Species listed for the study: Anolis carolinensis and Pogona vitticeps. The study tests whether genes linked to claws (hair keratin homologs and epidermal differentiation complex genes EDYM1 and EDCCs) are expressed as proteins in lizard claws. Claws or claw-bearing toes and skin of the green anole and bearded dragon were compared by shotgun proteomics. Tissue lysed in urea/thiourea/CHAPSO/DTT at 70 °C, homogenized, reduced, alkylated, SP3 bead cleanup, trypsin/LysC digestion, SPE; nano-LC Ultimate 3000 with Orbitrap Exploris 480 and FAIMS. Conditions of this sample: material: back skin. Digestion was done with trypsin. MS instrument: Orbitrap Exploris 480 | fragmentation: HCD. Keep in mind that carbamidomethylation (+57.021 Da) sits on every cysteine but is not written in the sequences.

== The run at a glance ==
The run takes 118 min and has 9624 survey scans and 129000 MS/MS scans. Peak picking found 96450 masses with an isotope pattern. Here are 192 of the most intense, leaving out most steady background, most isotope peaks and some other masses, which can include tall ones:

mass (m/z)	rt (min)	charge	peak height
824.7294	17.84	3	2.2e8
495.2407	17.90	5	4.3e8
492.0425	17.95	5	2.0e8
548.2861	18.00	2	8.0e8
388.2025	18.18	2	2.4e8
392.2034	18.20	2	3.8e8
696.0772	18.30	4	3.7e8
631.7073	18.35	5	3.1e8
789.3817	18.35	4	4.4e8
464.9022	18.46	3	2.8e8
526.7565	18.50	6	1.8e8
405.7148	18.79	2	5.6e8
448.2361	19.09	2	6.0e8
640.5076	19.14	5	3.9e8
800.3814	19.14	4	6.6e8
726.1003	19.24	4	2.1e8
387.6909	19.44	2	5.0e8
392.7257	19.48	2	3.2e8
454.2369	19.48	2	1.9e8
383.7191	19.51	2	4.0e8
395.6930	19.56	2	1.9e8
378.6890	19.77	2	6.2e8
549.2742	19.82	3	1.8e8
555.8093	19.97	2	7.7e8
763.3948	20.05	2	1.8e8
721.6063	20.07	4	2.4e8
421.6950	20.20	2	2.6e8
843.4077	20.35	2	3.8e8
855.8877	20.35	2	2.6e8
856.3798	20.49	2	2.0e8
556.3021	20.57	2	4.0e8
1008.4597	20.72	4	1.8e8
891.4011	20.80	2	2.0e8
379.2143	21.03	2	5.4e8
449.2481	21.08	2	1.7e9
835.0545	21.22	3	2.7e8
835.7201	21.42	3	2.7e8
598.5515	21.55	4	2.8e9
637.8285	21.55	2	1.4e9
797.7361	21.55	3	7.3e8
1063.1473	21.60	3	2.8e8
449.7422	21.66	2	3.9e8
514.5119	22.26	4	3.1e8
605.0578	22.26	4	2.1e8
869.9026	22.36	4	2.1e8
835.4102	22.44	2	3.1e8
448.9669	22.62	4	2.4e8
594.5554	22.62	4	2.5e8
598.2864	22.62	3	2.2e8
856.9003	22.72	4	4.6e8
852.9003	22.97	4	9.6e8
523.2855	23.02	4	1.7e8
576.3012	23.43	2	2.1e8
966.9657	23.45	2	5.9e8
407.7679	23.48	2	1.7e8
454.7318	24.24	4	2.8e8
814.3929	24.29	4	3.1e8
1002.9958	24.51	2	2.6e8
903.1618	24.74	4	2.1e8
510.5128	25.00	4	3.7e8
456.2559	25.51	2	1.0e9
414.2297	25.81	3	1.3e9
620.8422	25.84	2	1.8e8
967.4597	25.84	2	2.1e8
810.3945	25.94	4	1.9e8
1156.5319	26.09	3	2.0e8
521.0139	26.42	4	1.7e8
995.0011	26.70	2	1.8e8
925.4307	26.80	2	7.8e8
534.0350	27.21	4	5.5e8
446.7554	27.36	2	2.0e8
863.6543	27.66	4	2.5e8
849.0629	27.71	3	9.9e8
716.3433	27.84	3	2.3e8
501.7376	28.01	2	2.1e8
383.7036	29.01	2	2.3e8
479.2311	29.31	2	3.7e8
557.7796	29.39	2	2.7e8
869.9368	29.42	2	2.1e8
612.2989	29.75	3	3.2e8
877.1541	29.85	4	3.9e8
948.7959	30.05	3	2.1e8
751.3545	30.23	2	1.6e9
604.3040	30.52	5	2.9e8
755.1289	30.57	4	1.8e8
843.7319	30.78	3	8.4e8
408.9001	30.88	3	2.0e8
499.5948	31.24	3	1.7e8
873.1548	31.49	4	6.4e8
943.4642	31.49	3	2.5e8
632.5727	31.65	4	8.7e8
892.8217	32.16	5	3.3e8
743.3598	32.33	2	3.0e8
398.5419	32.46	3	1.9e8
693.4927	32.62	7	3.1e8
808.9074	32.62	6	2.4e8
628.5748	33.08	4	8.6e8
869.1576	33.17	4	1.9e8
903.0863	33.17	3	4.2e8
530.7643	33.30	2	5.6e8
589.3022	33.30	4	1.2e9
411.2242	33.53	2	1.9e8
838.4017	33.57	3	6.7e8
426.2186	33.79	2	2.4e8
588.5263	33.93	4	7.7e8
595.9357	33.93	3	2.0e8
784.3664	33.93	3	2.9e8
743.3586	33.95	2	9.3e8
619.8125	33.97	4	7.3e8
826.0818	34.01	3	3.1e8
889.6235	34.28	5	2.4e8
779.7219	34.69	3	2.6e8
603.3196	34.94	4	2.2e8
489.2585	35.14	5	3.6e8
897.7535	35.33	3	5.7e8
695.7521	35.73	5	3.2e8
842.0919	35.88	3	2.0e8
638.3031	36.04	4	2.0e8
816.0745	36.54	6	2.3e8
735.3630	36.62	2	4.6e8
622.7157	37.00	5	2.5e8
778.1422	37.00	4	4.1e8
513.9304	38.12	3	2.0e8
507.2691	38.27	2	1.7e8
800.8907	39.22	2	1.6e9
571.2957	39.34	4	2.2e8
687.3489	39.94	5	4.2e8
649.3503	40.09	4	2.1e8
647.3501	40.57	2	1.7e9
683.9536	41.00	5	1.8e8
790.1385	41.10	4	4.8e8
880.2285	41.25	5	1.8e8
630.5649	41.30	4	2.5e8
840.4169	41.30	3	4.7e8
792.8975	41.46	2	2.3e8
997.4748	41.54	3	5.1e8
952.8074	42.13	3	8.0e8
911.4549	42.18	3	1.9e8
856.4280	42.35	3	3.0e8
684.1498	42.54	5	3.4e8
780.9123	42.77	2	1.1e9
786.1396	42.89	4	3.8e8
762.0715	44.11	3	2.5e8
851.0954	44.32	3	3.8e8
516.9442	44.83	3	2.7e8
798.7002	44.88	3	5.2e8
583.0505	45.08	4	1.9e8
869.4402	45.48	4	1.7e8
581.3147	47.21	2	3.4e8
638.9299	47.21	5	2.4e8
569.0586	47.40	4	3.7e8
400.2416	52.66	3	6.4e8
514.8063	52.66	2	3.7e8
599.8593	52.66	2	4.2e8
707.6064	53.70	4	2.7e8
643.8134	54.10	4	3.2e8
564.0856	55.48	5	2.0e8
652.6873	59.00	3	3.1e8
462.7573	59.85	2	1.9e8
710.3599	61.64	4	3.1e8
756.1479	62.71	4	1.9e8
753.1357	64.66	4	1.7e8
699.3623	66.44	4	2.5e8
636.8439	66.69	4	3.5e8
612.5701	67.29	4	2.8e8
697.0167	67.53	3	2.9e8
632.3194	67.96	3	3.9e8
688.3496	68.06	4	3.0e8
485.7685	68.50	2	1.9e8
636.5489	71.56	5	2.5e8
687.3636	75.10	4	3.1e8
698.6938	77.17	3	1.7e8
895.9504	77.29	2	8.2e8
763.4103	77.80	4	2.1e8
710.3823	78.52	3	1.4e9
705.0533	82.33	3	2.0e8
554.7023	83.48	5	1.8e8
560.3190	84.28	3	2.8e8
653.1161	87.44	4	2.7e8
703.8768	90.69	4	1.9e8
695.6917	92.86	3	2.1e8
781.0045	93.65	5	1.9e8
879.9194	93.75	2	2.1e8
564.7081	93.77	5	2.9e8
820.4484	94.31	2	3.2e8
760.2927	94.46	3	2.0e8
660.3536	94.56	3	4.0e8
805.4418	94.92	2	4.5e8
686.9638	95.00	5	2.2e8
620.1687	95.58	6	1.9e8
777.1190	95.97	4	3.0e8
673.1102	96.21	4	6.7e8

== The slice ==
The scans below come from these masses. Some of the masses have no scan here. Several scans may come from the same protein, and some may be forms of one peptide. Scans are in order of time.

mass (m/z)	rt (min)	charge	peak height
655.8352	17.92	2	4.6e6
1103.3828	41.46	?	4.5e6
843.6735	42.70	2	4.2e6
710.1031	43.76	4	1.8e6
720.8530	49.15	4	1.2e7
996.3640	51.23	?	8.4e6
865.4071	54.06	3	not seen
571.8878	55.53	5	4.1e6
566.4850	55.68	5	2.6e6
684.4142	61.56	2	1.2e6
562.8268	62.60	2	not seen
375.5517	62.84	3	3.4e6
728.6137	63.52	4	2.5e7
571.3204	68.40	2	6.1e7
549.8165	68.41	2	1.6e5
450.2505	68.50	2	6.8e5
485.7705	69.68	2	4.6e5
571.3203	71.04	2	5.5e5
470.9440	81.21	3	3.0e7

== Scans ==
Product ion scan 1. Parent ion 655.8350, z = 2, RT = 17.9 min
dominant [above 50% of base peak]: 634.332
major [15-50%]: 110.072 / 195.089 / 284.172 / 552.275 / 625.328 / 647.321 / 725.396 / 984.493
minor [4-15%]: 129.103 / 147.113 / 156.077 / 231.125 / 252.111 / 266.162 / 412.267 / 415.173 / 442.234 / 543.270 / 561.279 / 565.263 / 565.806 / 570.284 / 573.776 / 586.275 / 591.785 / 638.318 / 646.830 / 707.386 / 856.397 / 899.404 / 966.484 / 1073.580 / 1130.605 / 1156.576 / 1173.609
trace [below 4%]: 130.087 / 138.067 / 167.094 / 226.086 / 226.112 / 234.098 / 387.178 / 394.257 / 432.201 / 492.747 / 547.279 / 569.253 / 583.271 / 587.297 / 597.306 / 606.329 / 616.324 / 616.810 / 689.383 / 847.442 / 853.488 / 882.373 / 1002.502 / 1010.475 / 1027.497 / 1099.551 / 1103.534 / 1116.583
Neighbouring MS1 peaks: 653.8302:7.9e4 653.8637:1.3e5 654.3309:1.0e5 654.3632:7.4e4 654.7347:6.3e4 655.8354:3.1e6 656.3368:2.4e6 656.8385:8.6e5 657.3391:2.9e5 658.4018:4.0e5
Peak labels:
147.113: y1 +K
284.172: y2 +H
412.267: y3 +K
725.396: y6 +PTD
1116.583: y9 +GYK[Carbamyl]
1173.609: y10 +G
195.089: b2 +HG
252.111: b3 +G
415.173: b4 +Y
586.275: b5 +K[Carbamyl]
899.404: b8 +PTD
1027.497: b9 +K
129.103: y1-18
130.087: y1-17
266.162: y2-18
394.257: y3-18
707.386: y6-18
1099.551: y9-17
1156.576: y10-17
234.098: b3-18
569.253: b5-17
882.373: b8-17
1010.475: b9-17
573.776: b10-18^2+
167.094: a2
387.178: a4
646.830: precursor-18^2+
647.321: precursor-17^2+
110.072: immonium H
Best match: HGGYK[Carbamyl]PTDKHK
ID confidence: 90%

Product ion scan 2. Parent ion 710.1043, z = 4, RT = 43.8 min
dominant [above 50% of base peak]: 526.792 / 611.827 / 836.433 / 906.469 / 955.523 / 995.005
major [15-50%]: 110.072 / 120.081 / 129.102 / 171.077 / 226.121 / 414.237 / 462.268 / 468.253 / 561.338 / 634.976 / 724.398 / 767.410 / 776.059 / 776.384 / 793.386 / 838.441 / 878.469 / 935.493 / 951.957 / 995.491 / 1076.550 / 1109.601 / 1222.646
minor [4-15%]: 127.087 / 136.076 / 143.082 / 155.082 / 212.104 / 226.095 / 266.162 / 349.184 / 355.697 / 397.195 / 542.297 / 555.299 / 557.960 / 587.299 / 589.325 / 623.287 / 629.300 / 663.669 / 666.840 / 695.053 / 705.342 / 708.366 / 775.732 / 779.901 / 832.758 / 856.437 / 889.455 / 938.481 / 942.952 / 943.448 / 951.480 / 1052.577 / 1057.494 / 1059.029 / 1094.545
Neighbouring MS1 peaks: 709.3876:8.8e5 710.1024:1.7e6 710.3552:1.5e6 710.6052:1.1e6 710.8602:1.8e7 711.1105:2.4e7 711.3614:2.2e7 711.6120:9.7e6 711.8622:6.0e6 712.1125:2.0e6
Peak labels:
349.184: y3 +SSR
462.268: y4 +L
561.338: y5 +V
724.398: y6 +Y
838.441: y7 +N
935.493: y8 +P
468.253: y8^2+
266.162: b2 +HK
951.957: b17^2+
634.976: b17^3+
1057.494: b19^2+ +PN
705.342: b19^3+
942.952: b17-18^2+
943.448: b17-17^2+
110.072: immonium H
136.076: immonium Y
Best match: HKTDLNHENLKGGDDLDPNYVLSSR
ID confidence: 90%

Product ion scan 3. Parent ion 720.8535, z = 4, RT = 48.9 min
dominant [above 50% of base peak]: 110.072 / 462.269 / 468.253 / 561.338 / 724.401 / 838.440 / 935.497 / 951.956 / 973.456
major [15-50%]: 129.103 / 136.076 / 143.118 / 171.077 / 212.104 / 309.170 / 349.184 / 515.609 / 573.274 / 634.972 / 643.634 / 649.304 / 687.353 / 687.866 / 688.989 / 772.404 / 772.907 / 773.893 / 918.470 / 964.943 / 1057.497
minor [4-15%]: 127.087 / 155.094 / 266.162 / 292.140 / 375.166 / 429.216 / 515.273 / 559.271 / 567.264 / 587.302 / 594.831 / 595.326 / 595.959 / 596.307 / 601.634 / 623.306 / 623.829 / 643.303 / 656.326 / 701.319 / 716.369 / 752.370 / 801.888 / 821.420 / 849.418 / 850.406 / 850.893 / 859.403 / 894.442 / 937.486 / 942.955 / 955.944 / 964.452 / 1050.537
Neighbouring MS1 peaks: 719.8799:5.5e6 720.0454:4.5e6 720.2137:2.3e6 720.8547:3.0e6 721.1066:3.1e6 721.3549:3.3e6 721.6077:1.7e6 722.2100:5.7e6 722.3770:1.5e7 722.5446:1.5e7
Relative to scan 2, this peptide measures about 43.00 Da heavier. The peaks in common include that scan's y3, y4, y5, y6, y7, y8 and y8^2+. Moved by the same mass, divided by the ion's charge: that scan's b17^2+ to 973.456, b17^3+ to 649.304.
Peak labels:
349.184: y3 +SSR
462.269: y4 +L
561.338: y5 +V
724.401: y6 +Y
838.440: y7 +N
935.497: y8 +P
468.253: y8^2+
1050.537: y9 +D
309.170: b2 +HK[Carbamyl]
752.370: b6
623.306: b10^2+
687.353: b11^2+ +K
801.888: b14^2+ +GGD
859.403: b15^2+ +D
573.274: b15^3+
973.456: b17^2+ +LD
649.304: b17^3+
821.420: y7-17
918.470: y8-17
292.140: b2-17
850.893: b15-17^2+
964.452: b17-18^2+
964.943: b17-17^2+
212.104: int(PN)
375.166: int(PNY)
110.072: immonium H
136.076: immonium Y
Best match: HK[Carbamyl]TDLNHENLKGGDDLDPNYVLSSR
ID confidence: 65%
Other possibilities: HKTDLNHENLK[Carbamyl]GGDDLDPNYVLSSR (prob. 10%); [Carbamyl]-HKTDLNHENLKGGDDLDPNYVLSSR (prob. 5%)

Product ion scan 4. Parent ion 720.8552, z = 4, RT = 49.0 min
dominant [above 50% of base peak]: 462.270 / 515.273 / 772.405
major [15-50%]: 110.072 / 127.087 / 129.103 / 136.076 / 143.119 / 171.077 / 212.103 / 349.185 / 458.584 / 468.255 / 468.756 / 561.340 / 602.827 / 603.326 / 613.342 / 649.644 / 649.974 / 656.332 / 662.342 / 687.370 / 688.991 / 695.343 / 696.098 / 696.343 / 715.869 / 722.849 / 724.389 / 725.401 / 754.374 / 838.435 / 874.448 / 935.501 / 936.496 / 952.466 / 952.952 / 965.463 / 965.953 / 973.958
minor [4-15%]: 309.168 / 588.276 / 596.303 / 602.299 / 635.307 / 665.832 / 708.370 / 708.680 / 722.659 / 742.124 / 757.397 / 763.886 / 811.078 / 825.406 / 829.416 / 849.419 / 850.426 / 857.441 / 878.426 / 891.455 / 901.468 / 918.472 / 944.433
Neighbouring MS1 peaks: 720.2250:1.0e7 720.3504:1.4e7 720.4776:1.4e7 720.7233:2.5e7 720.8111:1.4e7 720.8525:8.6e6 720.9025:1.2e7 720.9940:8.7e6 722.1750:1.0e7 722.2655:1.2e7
Peak labels:
349.185: y3 +SSR
462.270: y4 +L
561.340: y5 +V
935.501: y8 +PNY
468.255: y8^2+
309.168: b2 +HK[Carbamyl]
715.869: b12^2+
918.472: y8-17
110.072: immonium H
136.076: immonium Y
468.756: y8^2+ M+1
Best match: HK[Carbamyl]TDLNHENLKGGDDLDPNYVLSSR
ID confidence: 25%
Other possibilities: HKTDLNHENLK[Carbamyl]GGDDLDPNYVLSSR (prob. 5%)

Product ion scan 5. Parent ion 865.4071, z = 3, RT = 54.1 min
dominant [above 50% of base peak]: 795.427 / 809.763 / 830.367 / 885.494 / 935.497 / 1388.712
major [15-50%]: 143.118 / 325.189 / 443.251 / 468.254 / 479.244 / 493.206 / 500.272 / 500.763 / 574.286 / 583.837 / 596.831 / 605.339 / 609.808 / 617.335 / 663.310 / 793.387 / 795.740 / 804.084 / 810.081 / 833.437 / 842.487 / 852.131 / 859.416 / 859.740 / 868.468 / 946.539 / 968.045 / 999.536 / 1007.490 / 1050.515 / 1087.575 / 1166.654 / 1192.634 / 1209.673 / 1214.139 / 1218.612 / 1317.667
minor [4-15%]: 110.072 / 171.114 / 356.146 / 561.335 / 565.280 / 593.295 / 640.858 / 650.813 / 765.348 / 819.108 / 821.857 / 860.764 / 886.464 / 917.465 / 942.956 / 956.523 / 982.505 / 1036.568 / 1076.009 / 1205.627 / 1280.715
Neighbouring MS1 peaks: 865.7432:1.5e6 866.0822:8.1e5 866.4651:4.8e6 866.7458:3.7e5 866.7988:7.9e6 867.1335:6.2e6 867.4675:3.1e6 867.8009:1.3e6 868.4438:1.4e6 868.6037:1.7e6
Peak labels:
561.335: y5
935.497: y8 +PNY
468.254: y8^2+
1050.515: y9 +D
650.813: y11^2+ +D[Cation:Na]L
765.348: y14^2+ +GGD
942.956: y17^2+ +NLK
1007.490: y18^2+ +E
1076.009: y19^2+ +H
793.387: y21^3+ +LN
830.367: b15^2+
821.857: b15-17^2+
859.416: precursor-18^3+
859.740: precursor-17^3+
110.072: immonium H
Best match: TDLNHENLKGGDDLDPNYVLSSR plus a sodium ion in place of a proton (+21.982 Da), site not determined
ID confidence: 40%

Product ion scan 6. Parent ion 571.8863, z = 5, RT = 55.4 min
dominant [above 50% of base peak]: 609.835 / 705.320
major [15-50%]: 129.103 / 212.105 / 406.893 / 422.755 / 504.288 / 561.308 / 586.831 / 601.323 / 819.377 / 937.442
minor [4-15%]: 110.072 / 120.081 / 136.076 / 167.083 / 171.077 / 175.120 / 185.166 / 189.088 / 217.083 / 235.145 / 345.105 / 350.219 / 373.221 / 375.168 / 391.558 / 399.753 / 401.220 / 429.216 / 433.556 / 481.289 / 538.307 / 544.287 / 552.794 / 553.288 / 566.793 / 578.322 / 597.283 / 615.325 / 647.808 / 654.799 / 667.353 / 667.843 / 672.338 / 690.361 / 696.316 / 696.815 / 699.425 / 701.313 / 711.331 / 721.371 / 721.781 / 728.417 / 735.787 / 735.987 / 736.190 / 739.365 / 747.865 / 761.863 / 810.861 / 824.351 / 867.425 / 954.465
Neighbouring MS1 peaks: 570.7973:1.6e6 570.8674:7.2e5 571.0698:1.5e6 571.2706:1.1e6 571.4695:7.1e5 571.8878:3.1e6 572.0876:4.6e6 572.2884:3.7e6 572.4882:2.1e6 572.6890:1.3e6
Peak labels:
175.120: y1 +R
373.221: y6^2+
422.755: y7^2+ +V
504.288: y8^2+ +Y
561.308: y9^2+ +N
609.835: y10^2+ +P
406.893: y10^3+
667.353: y11^2+ +D
867.425: y15^2+
217.083: b2 +TD
824.351: b7
937.442: b8 +L
647.808: b12^2+
705.320: b13^2+ +D
761.863: b14^2+ +L
819.377: b15^2+ +D
615.325: y5-17
552.794: y9-17^2+
601.323: y10-17^2+
696.316: b13-18^2+
810.861: b15-17^2+
189.088: a2
212.105: int(PN)
345.105: int(GGDD)
375.168: int(PNY)
110.072: immonium H
136.076: immonium Y
696.815: b13-18^2+ M+1
Best match: TDLNHENLKGGDDLDPNYVLS[Formyl]SRVR
ID confidence: 45%
Other possibilities: TDLNHENLKGGDDLDPNYVLSS[Formyl]RVR (prob. 45%)

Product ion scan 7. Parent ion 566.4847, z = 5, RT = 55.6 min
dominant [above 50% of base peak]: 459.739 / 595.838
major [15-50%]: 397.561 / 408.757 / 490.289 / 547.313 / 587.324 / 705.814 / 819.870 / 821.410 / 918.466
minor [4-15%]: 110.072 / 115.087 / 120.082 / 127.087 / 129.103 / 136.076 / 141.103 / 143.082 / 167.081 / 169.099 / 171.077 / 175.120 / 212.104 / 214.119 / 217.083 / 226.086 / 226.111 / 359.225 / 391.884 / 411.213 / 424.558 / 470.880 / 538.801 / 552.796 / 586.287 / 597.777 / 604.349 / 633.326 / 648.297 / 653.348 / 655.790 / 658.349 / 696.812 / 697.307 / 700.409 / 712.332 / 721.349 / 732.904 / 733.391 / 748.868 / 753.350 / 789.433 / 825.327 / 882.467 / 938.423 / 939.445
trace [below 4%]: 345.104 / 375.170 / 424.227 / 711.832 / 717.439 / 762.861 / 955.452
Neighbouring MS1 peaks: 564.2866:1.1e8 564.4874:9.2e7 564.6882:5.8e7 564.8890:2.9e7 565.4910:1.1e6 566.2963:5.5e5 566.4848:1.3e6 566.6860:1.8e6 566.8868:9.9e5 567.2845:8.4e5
Peak labels:
175.120: y1 +R
604.349: y5
717.439: y6 +L
359.225: y6^2+
408.757: y7^2+ +V
490.289: y8^2+ +Y
547.313: y9^2+ +N
595.838: y10^2+ +P
397.561: y10^3+
653.348: y11^2+ +D
217.083: b2 +TD
825.327: b7
938.423: b8 +L
648.297: b12^2+
705.814: b13^2+ +D
470.880: b13^3+
819.870: b15^2+ +LD
587.324: y5-17
700.409: y6-17
538.801: y9-17^2+
696.812: b13-18^2+
697.307: b13-17^2+
753.350: b14-18^2+
212.104: int(PN)
345.104: int(GGDD)
375.170: int(PNY)
110.072: immonium H
136.076: immonium Y
Best match: TDLNHEN[Deamidated]LKGGDDLDPNYVLSSRVR
ID confidence: 45%
Other possibilities: TDLN[Deamidated]HENLKGGDDLDPNYVLSSRVR (prob. 45%)

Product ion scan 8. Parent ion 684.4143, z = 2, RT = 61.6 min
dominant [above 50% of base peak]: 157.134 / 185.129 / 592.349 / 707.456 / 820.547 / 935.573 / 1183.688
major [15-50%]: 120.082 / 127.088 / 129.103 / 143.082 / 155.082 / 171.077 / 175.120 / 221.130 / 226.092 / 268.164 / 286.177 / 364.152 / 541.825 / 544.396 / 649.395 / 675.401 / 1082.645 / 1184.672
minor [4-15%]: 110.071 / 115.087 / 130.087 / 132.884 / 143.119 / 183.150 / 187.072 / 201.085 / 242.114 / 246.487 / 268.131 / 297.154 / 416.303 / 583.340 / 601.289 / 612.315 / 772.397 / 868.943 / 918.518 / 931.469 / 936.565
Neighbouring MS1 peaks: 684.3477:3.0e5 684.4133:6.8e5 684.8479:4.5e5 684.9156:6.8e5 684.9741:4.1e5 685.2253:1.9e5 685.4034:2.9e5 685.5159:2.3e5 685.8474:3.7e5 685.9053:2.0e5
Peak labels:
175.120: y1 +R
416.303: y3 +KL
544.396: y4 +K
707.456: y5 +Y
820.547: y6 +I
935.573: y7 +D
1082.645: y8 +F
541.825: y8^2+
1183.688: y9 +T
592.349: y9^2+
185.129: b2 +AL
286.177: b3 +T
583.340: y9-18^2+
268.164: b3-18
157.134: a2
675.401: precursor-18^2+
364.152: int(TFD)
120.082: immonium F
Best match: ALTFDIYKKLR
ID confidence: 90%

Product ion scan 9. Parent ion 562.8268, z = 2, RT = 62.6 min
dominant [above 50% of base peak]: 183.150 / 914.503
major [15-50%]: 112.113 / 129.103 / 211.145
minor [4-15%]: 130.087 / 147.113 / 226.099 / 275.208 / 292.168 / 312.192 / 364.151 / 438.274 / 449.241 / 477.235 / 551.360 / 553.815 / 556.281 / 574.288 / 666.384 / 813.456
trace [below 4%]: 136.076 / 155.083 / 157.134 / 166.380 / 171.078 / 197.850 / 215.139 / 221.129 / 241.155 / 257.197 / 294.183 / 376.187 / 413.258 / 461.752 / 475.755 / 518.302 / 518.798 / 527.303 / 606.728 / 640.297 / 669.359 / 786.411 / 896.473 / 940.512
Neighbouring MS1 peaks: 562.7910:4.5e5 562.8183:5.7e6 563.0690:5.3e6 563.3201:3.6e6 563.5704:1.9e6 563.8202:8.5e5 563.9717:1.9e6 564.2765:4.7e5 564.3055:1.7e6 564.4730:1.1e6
Peak labels:
147.113: y1 +K
275.208: y2 +K
438.274: y3 +Y
551.360: y4 +I
666.384: y5 +D
813.456: y6 +F
914.503: y7 +T
211.145: b2 +[Delta:H(2)C(2)]-AL
312.192: b3 +T
574.288: b5 +FD
129.103: y1-18
130.087: y1-17
257.197: y2-18
449.241: y7-17^2+
294.183: b3-18
556.281: b5-18
669.359: b6-18
183.150: a2
553.815: precursor-18^2+
215.139: int(LT)
292.168: int(YK)
364.151: int(TFD)
376.187: int(FDI)
477.235: int(LTFD)
136.076: immonium Y
Best match: [Delta:H(2)C(2)]-ALTFDIYKK
ID confidence: 55%

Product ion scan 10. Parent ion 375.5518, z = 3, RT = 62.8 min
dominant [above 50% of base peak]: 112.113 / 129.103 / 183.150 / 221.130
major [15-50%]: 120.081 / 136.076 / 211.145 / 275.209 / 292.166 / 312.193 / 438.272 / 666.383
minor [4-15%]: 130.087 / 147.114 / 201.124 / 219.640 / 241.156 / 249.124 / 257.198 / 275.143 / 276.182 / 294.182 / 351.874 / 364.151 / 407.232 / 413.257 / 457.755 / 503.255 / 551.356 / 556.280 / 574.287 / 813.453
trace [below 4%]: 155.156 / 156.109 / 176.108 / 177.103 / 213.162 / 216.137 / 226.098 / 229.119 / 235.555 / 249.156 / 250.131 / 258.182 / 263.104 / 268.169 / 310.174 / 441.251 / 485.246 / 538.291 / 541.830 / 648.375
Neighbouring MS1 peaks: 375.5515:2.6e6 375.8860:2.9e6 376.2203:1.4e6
Peak labels:
147.114: y1 +K
275.209: y2 +K
438.272: y3 +Y
219.640: y3^2+
551.356: y4 +I
276.182: y4^2+
666.383: y5 +D
813.453: y6 +F
407.232: y6^2+
457.755: y7^2+ +T
211.145: b2 +[Delta:H(2)C(2)]-AL
312.193: b3 +T
574.287: b5 +FD
129.103: y1-18
130.087: y1-17
257.198: y2-18
258.182: y2-17
648.375: y5-18
294.182: b3-18
441.251: b4-18
556.280: b5-18
183.150: a2
201.124: int(DI-28)
221.130: int(TF-28)
229.119: int(DI)
249.124: int(TF)
263.104: int(FD)
292.166: int(YK)
364.151: int(TFD)
120.081: immonium F
136.076: immonium Y
Best match: [Delta:H(2)C(2)]-ALTFDIYKK
ID confidence: 85%

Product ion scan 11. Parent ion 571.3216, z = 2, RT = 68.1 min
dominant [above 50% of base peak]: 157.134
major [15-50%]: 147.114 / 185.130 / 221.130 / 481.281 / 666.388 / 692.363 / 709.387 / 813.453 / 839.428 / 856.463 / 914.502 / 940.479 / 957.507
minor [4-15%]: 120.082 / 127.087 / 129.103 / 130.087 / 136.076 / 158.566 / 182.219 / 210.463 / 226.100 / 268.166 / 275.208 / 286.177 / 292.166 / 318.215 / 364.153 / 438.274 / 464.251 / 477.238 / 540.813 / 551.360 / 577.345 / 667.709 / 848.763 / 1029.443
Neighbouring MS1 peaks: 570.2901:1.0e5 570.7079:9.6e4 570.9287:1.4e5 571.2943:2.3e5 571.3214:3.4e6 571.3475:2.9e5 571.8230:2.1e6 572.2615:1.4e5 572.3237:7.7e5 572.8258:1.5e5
Relative to scan 8, this peptide measures about 226.19 Da lighter. The peaks in common include scan 8's b2 and b3. Shifted by that mass: scan 8's y4 to 318.215 (y2 here), y5 to 481.281 (y3 here), y7 to 709.387 (y5 here), y8 to 856.463 (y6 here), y9 to 957.507 (y7 here).
Peak labels:
147.114: y1 +K
318.215: y2 +K[Carbamyl]
481.281: y3 +Y
709.387: y5 +DI
856.463: y6 +F
957.507: y7 +T
185.130: b2 +AL
286.177: b3 +T
129.103: y1-18
130.087: y1-17
464.251: y3-17
577.345: y4-17
692.363: y5-17
839.428: y6-17
940.479: y7-17
268.166: b3-18
157.134: a2
364.153: int(TFD)
477.238: int(LTFD)
120.082: immonium F
136.076: immonium Y
Best match: ALTFDIYK[Carbamyl]K
ID confidence: 75%

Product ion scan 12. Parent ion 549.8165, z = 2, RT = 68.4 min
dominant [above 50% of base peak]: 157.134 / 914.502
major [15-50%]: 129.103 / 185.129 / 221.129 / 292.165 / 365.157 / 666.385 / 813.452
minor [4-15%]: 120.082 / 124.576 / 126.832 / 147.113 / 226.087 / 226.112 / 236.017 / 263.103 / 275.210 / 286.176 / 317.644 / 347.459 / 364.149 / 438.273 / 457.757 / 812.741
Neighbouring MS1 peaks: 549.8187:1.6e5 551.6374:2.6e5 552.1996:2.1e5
Against scan 10, this peptide measures about 26.02 Da lighter. The peaks in common include that scan's y1, y2, y3, y5, y6 and y7^2+. Shifted by that mass: that scan's b2 to 185.129, b3 to 286.176.
Peak labels:
147.113: y1 +K
275.210: y2 +K
438.273: y3 +Y
666.385: y5 +DI
813.452: y6 +F
914.502: y7 +T
457.757: y7^2+
185.129: b2 +AL
286.176: b3 +T
129.103: y1-18
157.134: a2
263.103: int(FD)
292.165: int(YK)
364.149: int(TFD)
120.082: immonium F
Best match: ALTFDIYKK
ID confidence: 99%

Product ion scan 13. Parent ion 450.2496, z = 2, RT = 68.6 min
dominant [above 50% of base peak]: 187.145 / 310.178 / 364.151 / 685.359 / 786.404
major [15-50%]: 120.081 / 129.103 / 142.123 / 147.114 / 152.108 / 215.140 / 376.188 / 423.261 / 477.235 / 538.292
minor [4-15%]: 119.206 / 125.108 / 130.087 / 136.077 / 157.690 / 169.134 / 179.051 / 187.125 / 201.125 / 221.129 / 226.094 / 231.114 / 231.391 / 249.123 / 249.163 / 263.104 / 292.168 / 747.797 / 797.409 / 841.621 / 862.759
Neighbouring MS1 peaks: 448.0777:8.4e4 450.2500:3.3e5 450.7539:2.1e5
Peak labels:
147.114: y1 +K
310.178: y2 +Y
423.261: y3 +I
538.292: y4 +D
685.359: y5 +F
786.404: y6 +T
215.140: b2 +LT
477.235: b4 +FD
129.103: y1-18
130.087: y1-17
292.168: y2-18
187.145: a2
221.129: int(TF-28)
231.114: int(TF-18)
249.123: int(TF)
263.104: int(FD)
364.151: int(TFD)
376.188: int(FDI)
120.081: immonium F
136.077: immonium Y
Best match: LTFDIYK
ID confidence: 99%

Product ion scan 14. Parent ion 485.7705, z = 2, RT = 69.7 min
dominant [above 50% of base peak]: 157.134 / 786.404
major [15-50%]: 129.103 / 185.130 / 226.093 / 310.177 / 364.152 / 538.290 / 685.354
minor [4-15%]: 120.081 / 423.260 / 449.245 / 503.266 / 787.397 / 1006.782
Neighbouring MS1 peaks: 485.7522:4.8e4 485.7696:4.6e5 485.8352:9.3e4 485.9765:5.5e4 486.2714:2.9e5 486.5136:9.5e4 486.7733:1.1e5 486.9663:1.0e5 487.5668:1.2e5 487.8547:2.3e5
Compared with scan 13, this peptide measures about 71.04 Da heavier. The peaks in common include that scan's y2, y3, y4, y5 and y6.
Peak labels:
310.177: y2 +YK
423.260: y3 +I
538.290: y4 +D
685.354: y5 +F
786.404: y6 +T
185.130: b2 +AL
129.103: y1-18
157.134: a2
364.152: int(TFD)
120.081: immonium F
Best match: ALTFDIYK
ID confidence: 99%

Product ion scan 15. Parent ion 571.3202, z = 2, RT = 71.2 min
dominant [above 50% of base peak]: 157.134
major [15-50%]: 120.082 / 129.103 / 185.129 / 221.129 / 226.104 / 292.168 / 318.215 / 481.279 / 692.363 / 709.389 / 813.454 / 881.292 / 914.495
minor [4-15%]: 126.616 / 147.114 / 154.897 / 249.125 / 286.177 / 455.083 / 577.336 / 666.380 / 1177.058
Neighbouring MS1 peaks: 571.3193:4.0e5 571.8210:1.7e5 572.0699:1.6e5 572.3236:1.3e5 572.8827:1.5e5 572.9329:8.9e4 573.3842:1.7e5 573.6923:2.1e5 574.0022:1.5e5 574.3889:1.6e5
Against scan 12, this peptide measures about 43.01 Da heavier. Shared peaks include that scan's b2, b3 and y1. Moved by the same mass: scan 12's y2 to 318.215, y3 to 481.279, y5 to 709.389.
Peak labels:
147.114: y1 +K
318.215: y2 +K[Carbamyl]
481.279: y3 +Y
709.389: y5 +DI
185.129: b2 +AL
286.177: b3 +T
129.103: y1-18
577.336: y4-17
692.363: y5-17
157.134: a2
221.129: int(TF-28)
249.125: int(TF)
120.082: immonium F
Best match: ALTFDIYK[Carbamyl]K
ID confidence: 90%

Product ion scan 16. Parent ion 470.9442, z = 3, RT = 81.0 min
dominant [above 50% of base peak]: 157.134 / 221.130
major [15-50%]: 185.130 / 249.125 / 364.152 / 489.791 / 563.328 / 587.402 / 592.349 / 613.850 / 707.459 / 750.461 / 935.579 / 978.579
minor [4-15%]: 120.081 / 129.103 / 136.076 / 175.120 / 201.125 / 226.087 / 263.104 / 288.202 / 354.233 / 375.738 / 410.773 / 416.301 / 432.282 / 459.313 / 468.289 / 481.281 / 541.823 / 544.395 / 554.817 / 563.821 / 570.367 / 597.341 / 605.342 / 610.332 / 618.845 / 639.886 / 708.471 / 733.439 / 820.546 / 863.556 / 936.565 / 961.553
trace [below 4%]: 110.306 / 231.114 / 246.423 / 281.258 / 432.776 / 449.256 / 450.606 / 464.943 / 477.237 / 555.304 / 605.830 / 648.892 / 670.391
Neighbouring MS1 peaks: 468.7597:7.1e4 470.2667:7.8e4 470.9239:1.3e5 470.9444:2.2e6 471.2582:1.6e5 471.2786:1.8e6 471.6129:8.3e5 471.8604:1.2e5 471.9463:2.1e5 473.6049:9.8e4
Relative to scan 8, the neutral mass is about 43.00 Da heavier. Shared peaks include that scan's b2, y1 and y3. Moved by the same mass, divided by the ion's charge: that scan's y4 to 587.402, y5 to 750.461, y6 to 863.556, y7 to 978.579, y8^2+ to 563.328.
Peak labels:
175.120: y1 +R
288.202: y2 +L
416.301: y3 +K
587.402: y4 +K[Carbamyl]
750.461: y5 +Y
375.738: y5^2+
863.556: y6 +I
432.282: y6^2+
978.579: y7 +D
489.791: y7^2+
563.328: y8^2+ +F
613.850: y9^2+ +T
670.391: y10^2+ +L
185.130: b2 +AL
570.367: y4-17
733.439: y5-17
961.553: y7-17
481.281: y7-17^2+
554.817: y8-17^2+
605.342: y9-17^2+
157.134: a2
464.943: precursor-18^3+
221.130: int(TF-28)
231.114: int(TF-18)
249.125: int(TF)
263.104: int(FD)
364.152: int(TFD)
477.237: int(LTFD)
120.081: immonium F
136.076: immonium Y
Best match: ALTFDIYK[Carbamyl]KLR
ID confidence: 65%
Other possibilities: ALTFDIYKK[Carbamyl]LR (prob. 25%)

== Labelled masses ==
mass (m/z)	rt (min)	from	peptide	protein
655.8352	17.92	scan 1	HGGYK[Carbamyl]PTDKHK	CKM
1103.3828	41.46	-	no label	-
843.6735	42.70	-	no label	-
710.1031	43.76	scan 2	HKTDLNHENLKGGDDLDPNYVLSSR	CKM
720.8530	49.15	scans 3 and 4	HK[Carbamyl]TDLNHENLKGGDDLDPNYVLSSR (site uncertain)	CKM
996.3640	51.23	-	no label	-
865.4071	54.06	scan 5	TDLNHENLKGGDDLDPNYVLSSR with a sodium ion in place of a proton (+21.982 Da) (unlocalised) (only a guess)	CKM, if the peptide is right
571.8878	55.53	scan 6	TDLNHENLKGGDDLDPNYVLS[Formyl]SRVR (site uncertain)	CKM
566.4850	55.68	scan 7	TDLNHEN[Deamidated]LKGGDDLDPNYVLSSRVR (site uncertain)	CKM
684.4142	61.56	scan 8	ALTFDIYKKLR	CKM
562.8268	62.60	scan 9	[Delta:H(2)C(2)]-ALTFDIYKK (uncertain)	CKM, if the peptide is right
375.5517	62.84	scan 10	[Delta:H(2)C(2)]-ALTFDIYKK	CKM
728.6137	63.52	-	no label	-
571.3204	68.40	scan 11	ALTFDIYK[Carbamyl]K (uncertain)	CKM, if the peptide is right
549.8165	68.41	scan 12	ALTFDIYKK	CKM
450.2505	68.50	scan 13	LTFDIYK	CKM
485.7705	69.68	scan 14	ALTFDIYK	CKM
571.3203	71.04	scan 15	ALTFDIYK[Carbamyl]K	CKM
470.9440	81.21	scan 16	ALTFDIYK[Carbamyl]KLR (site uncertain)	CKM

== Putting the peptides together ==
- Scans 1, 2, 3, 6, 7, 8, 10, 12, 13, 14, 15 and 16: 7 peptides of Creatine kinase M-type (CKM, A0A6J0T6F6). These scans cover residues 33-43 and 97-132 of its 381 residues. Scans 4, 5, 9 and 11 may belong here too.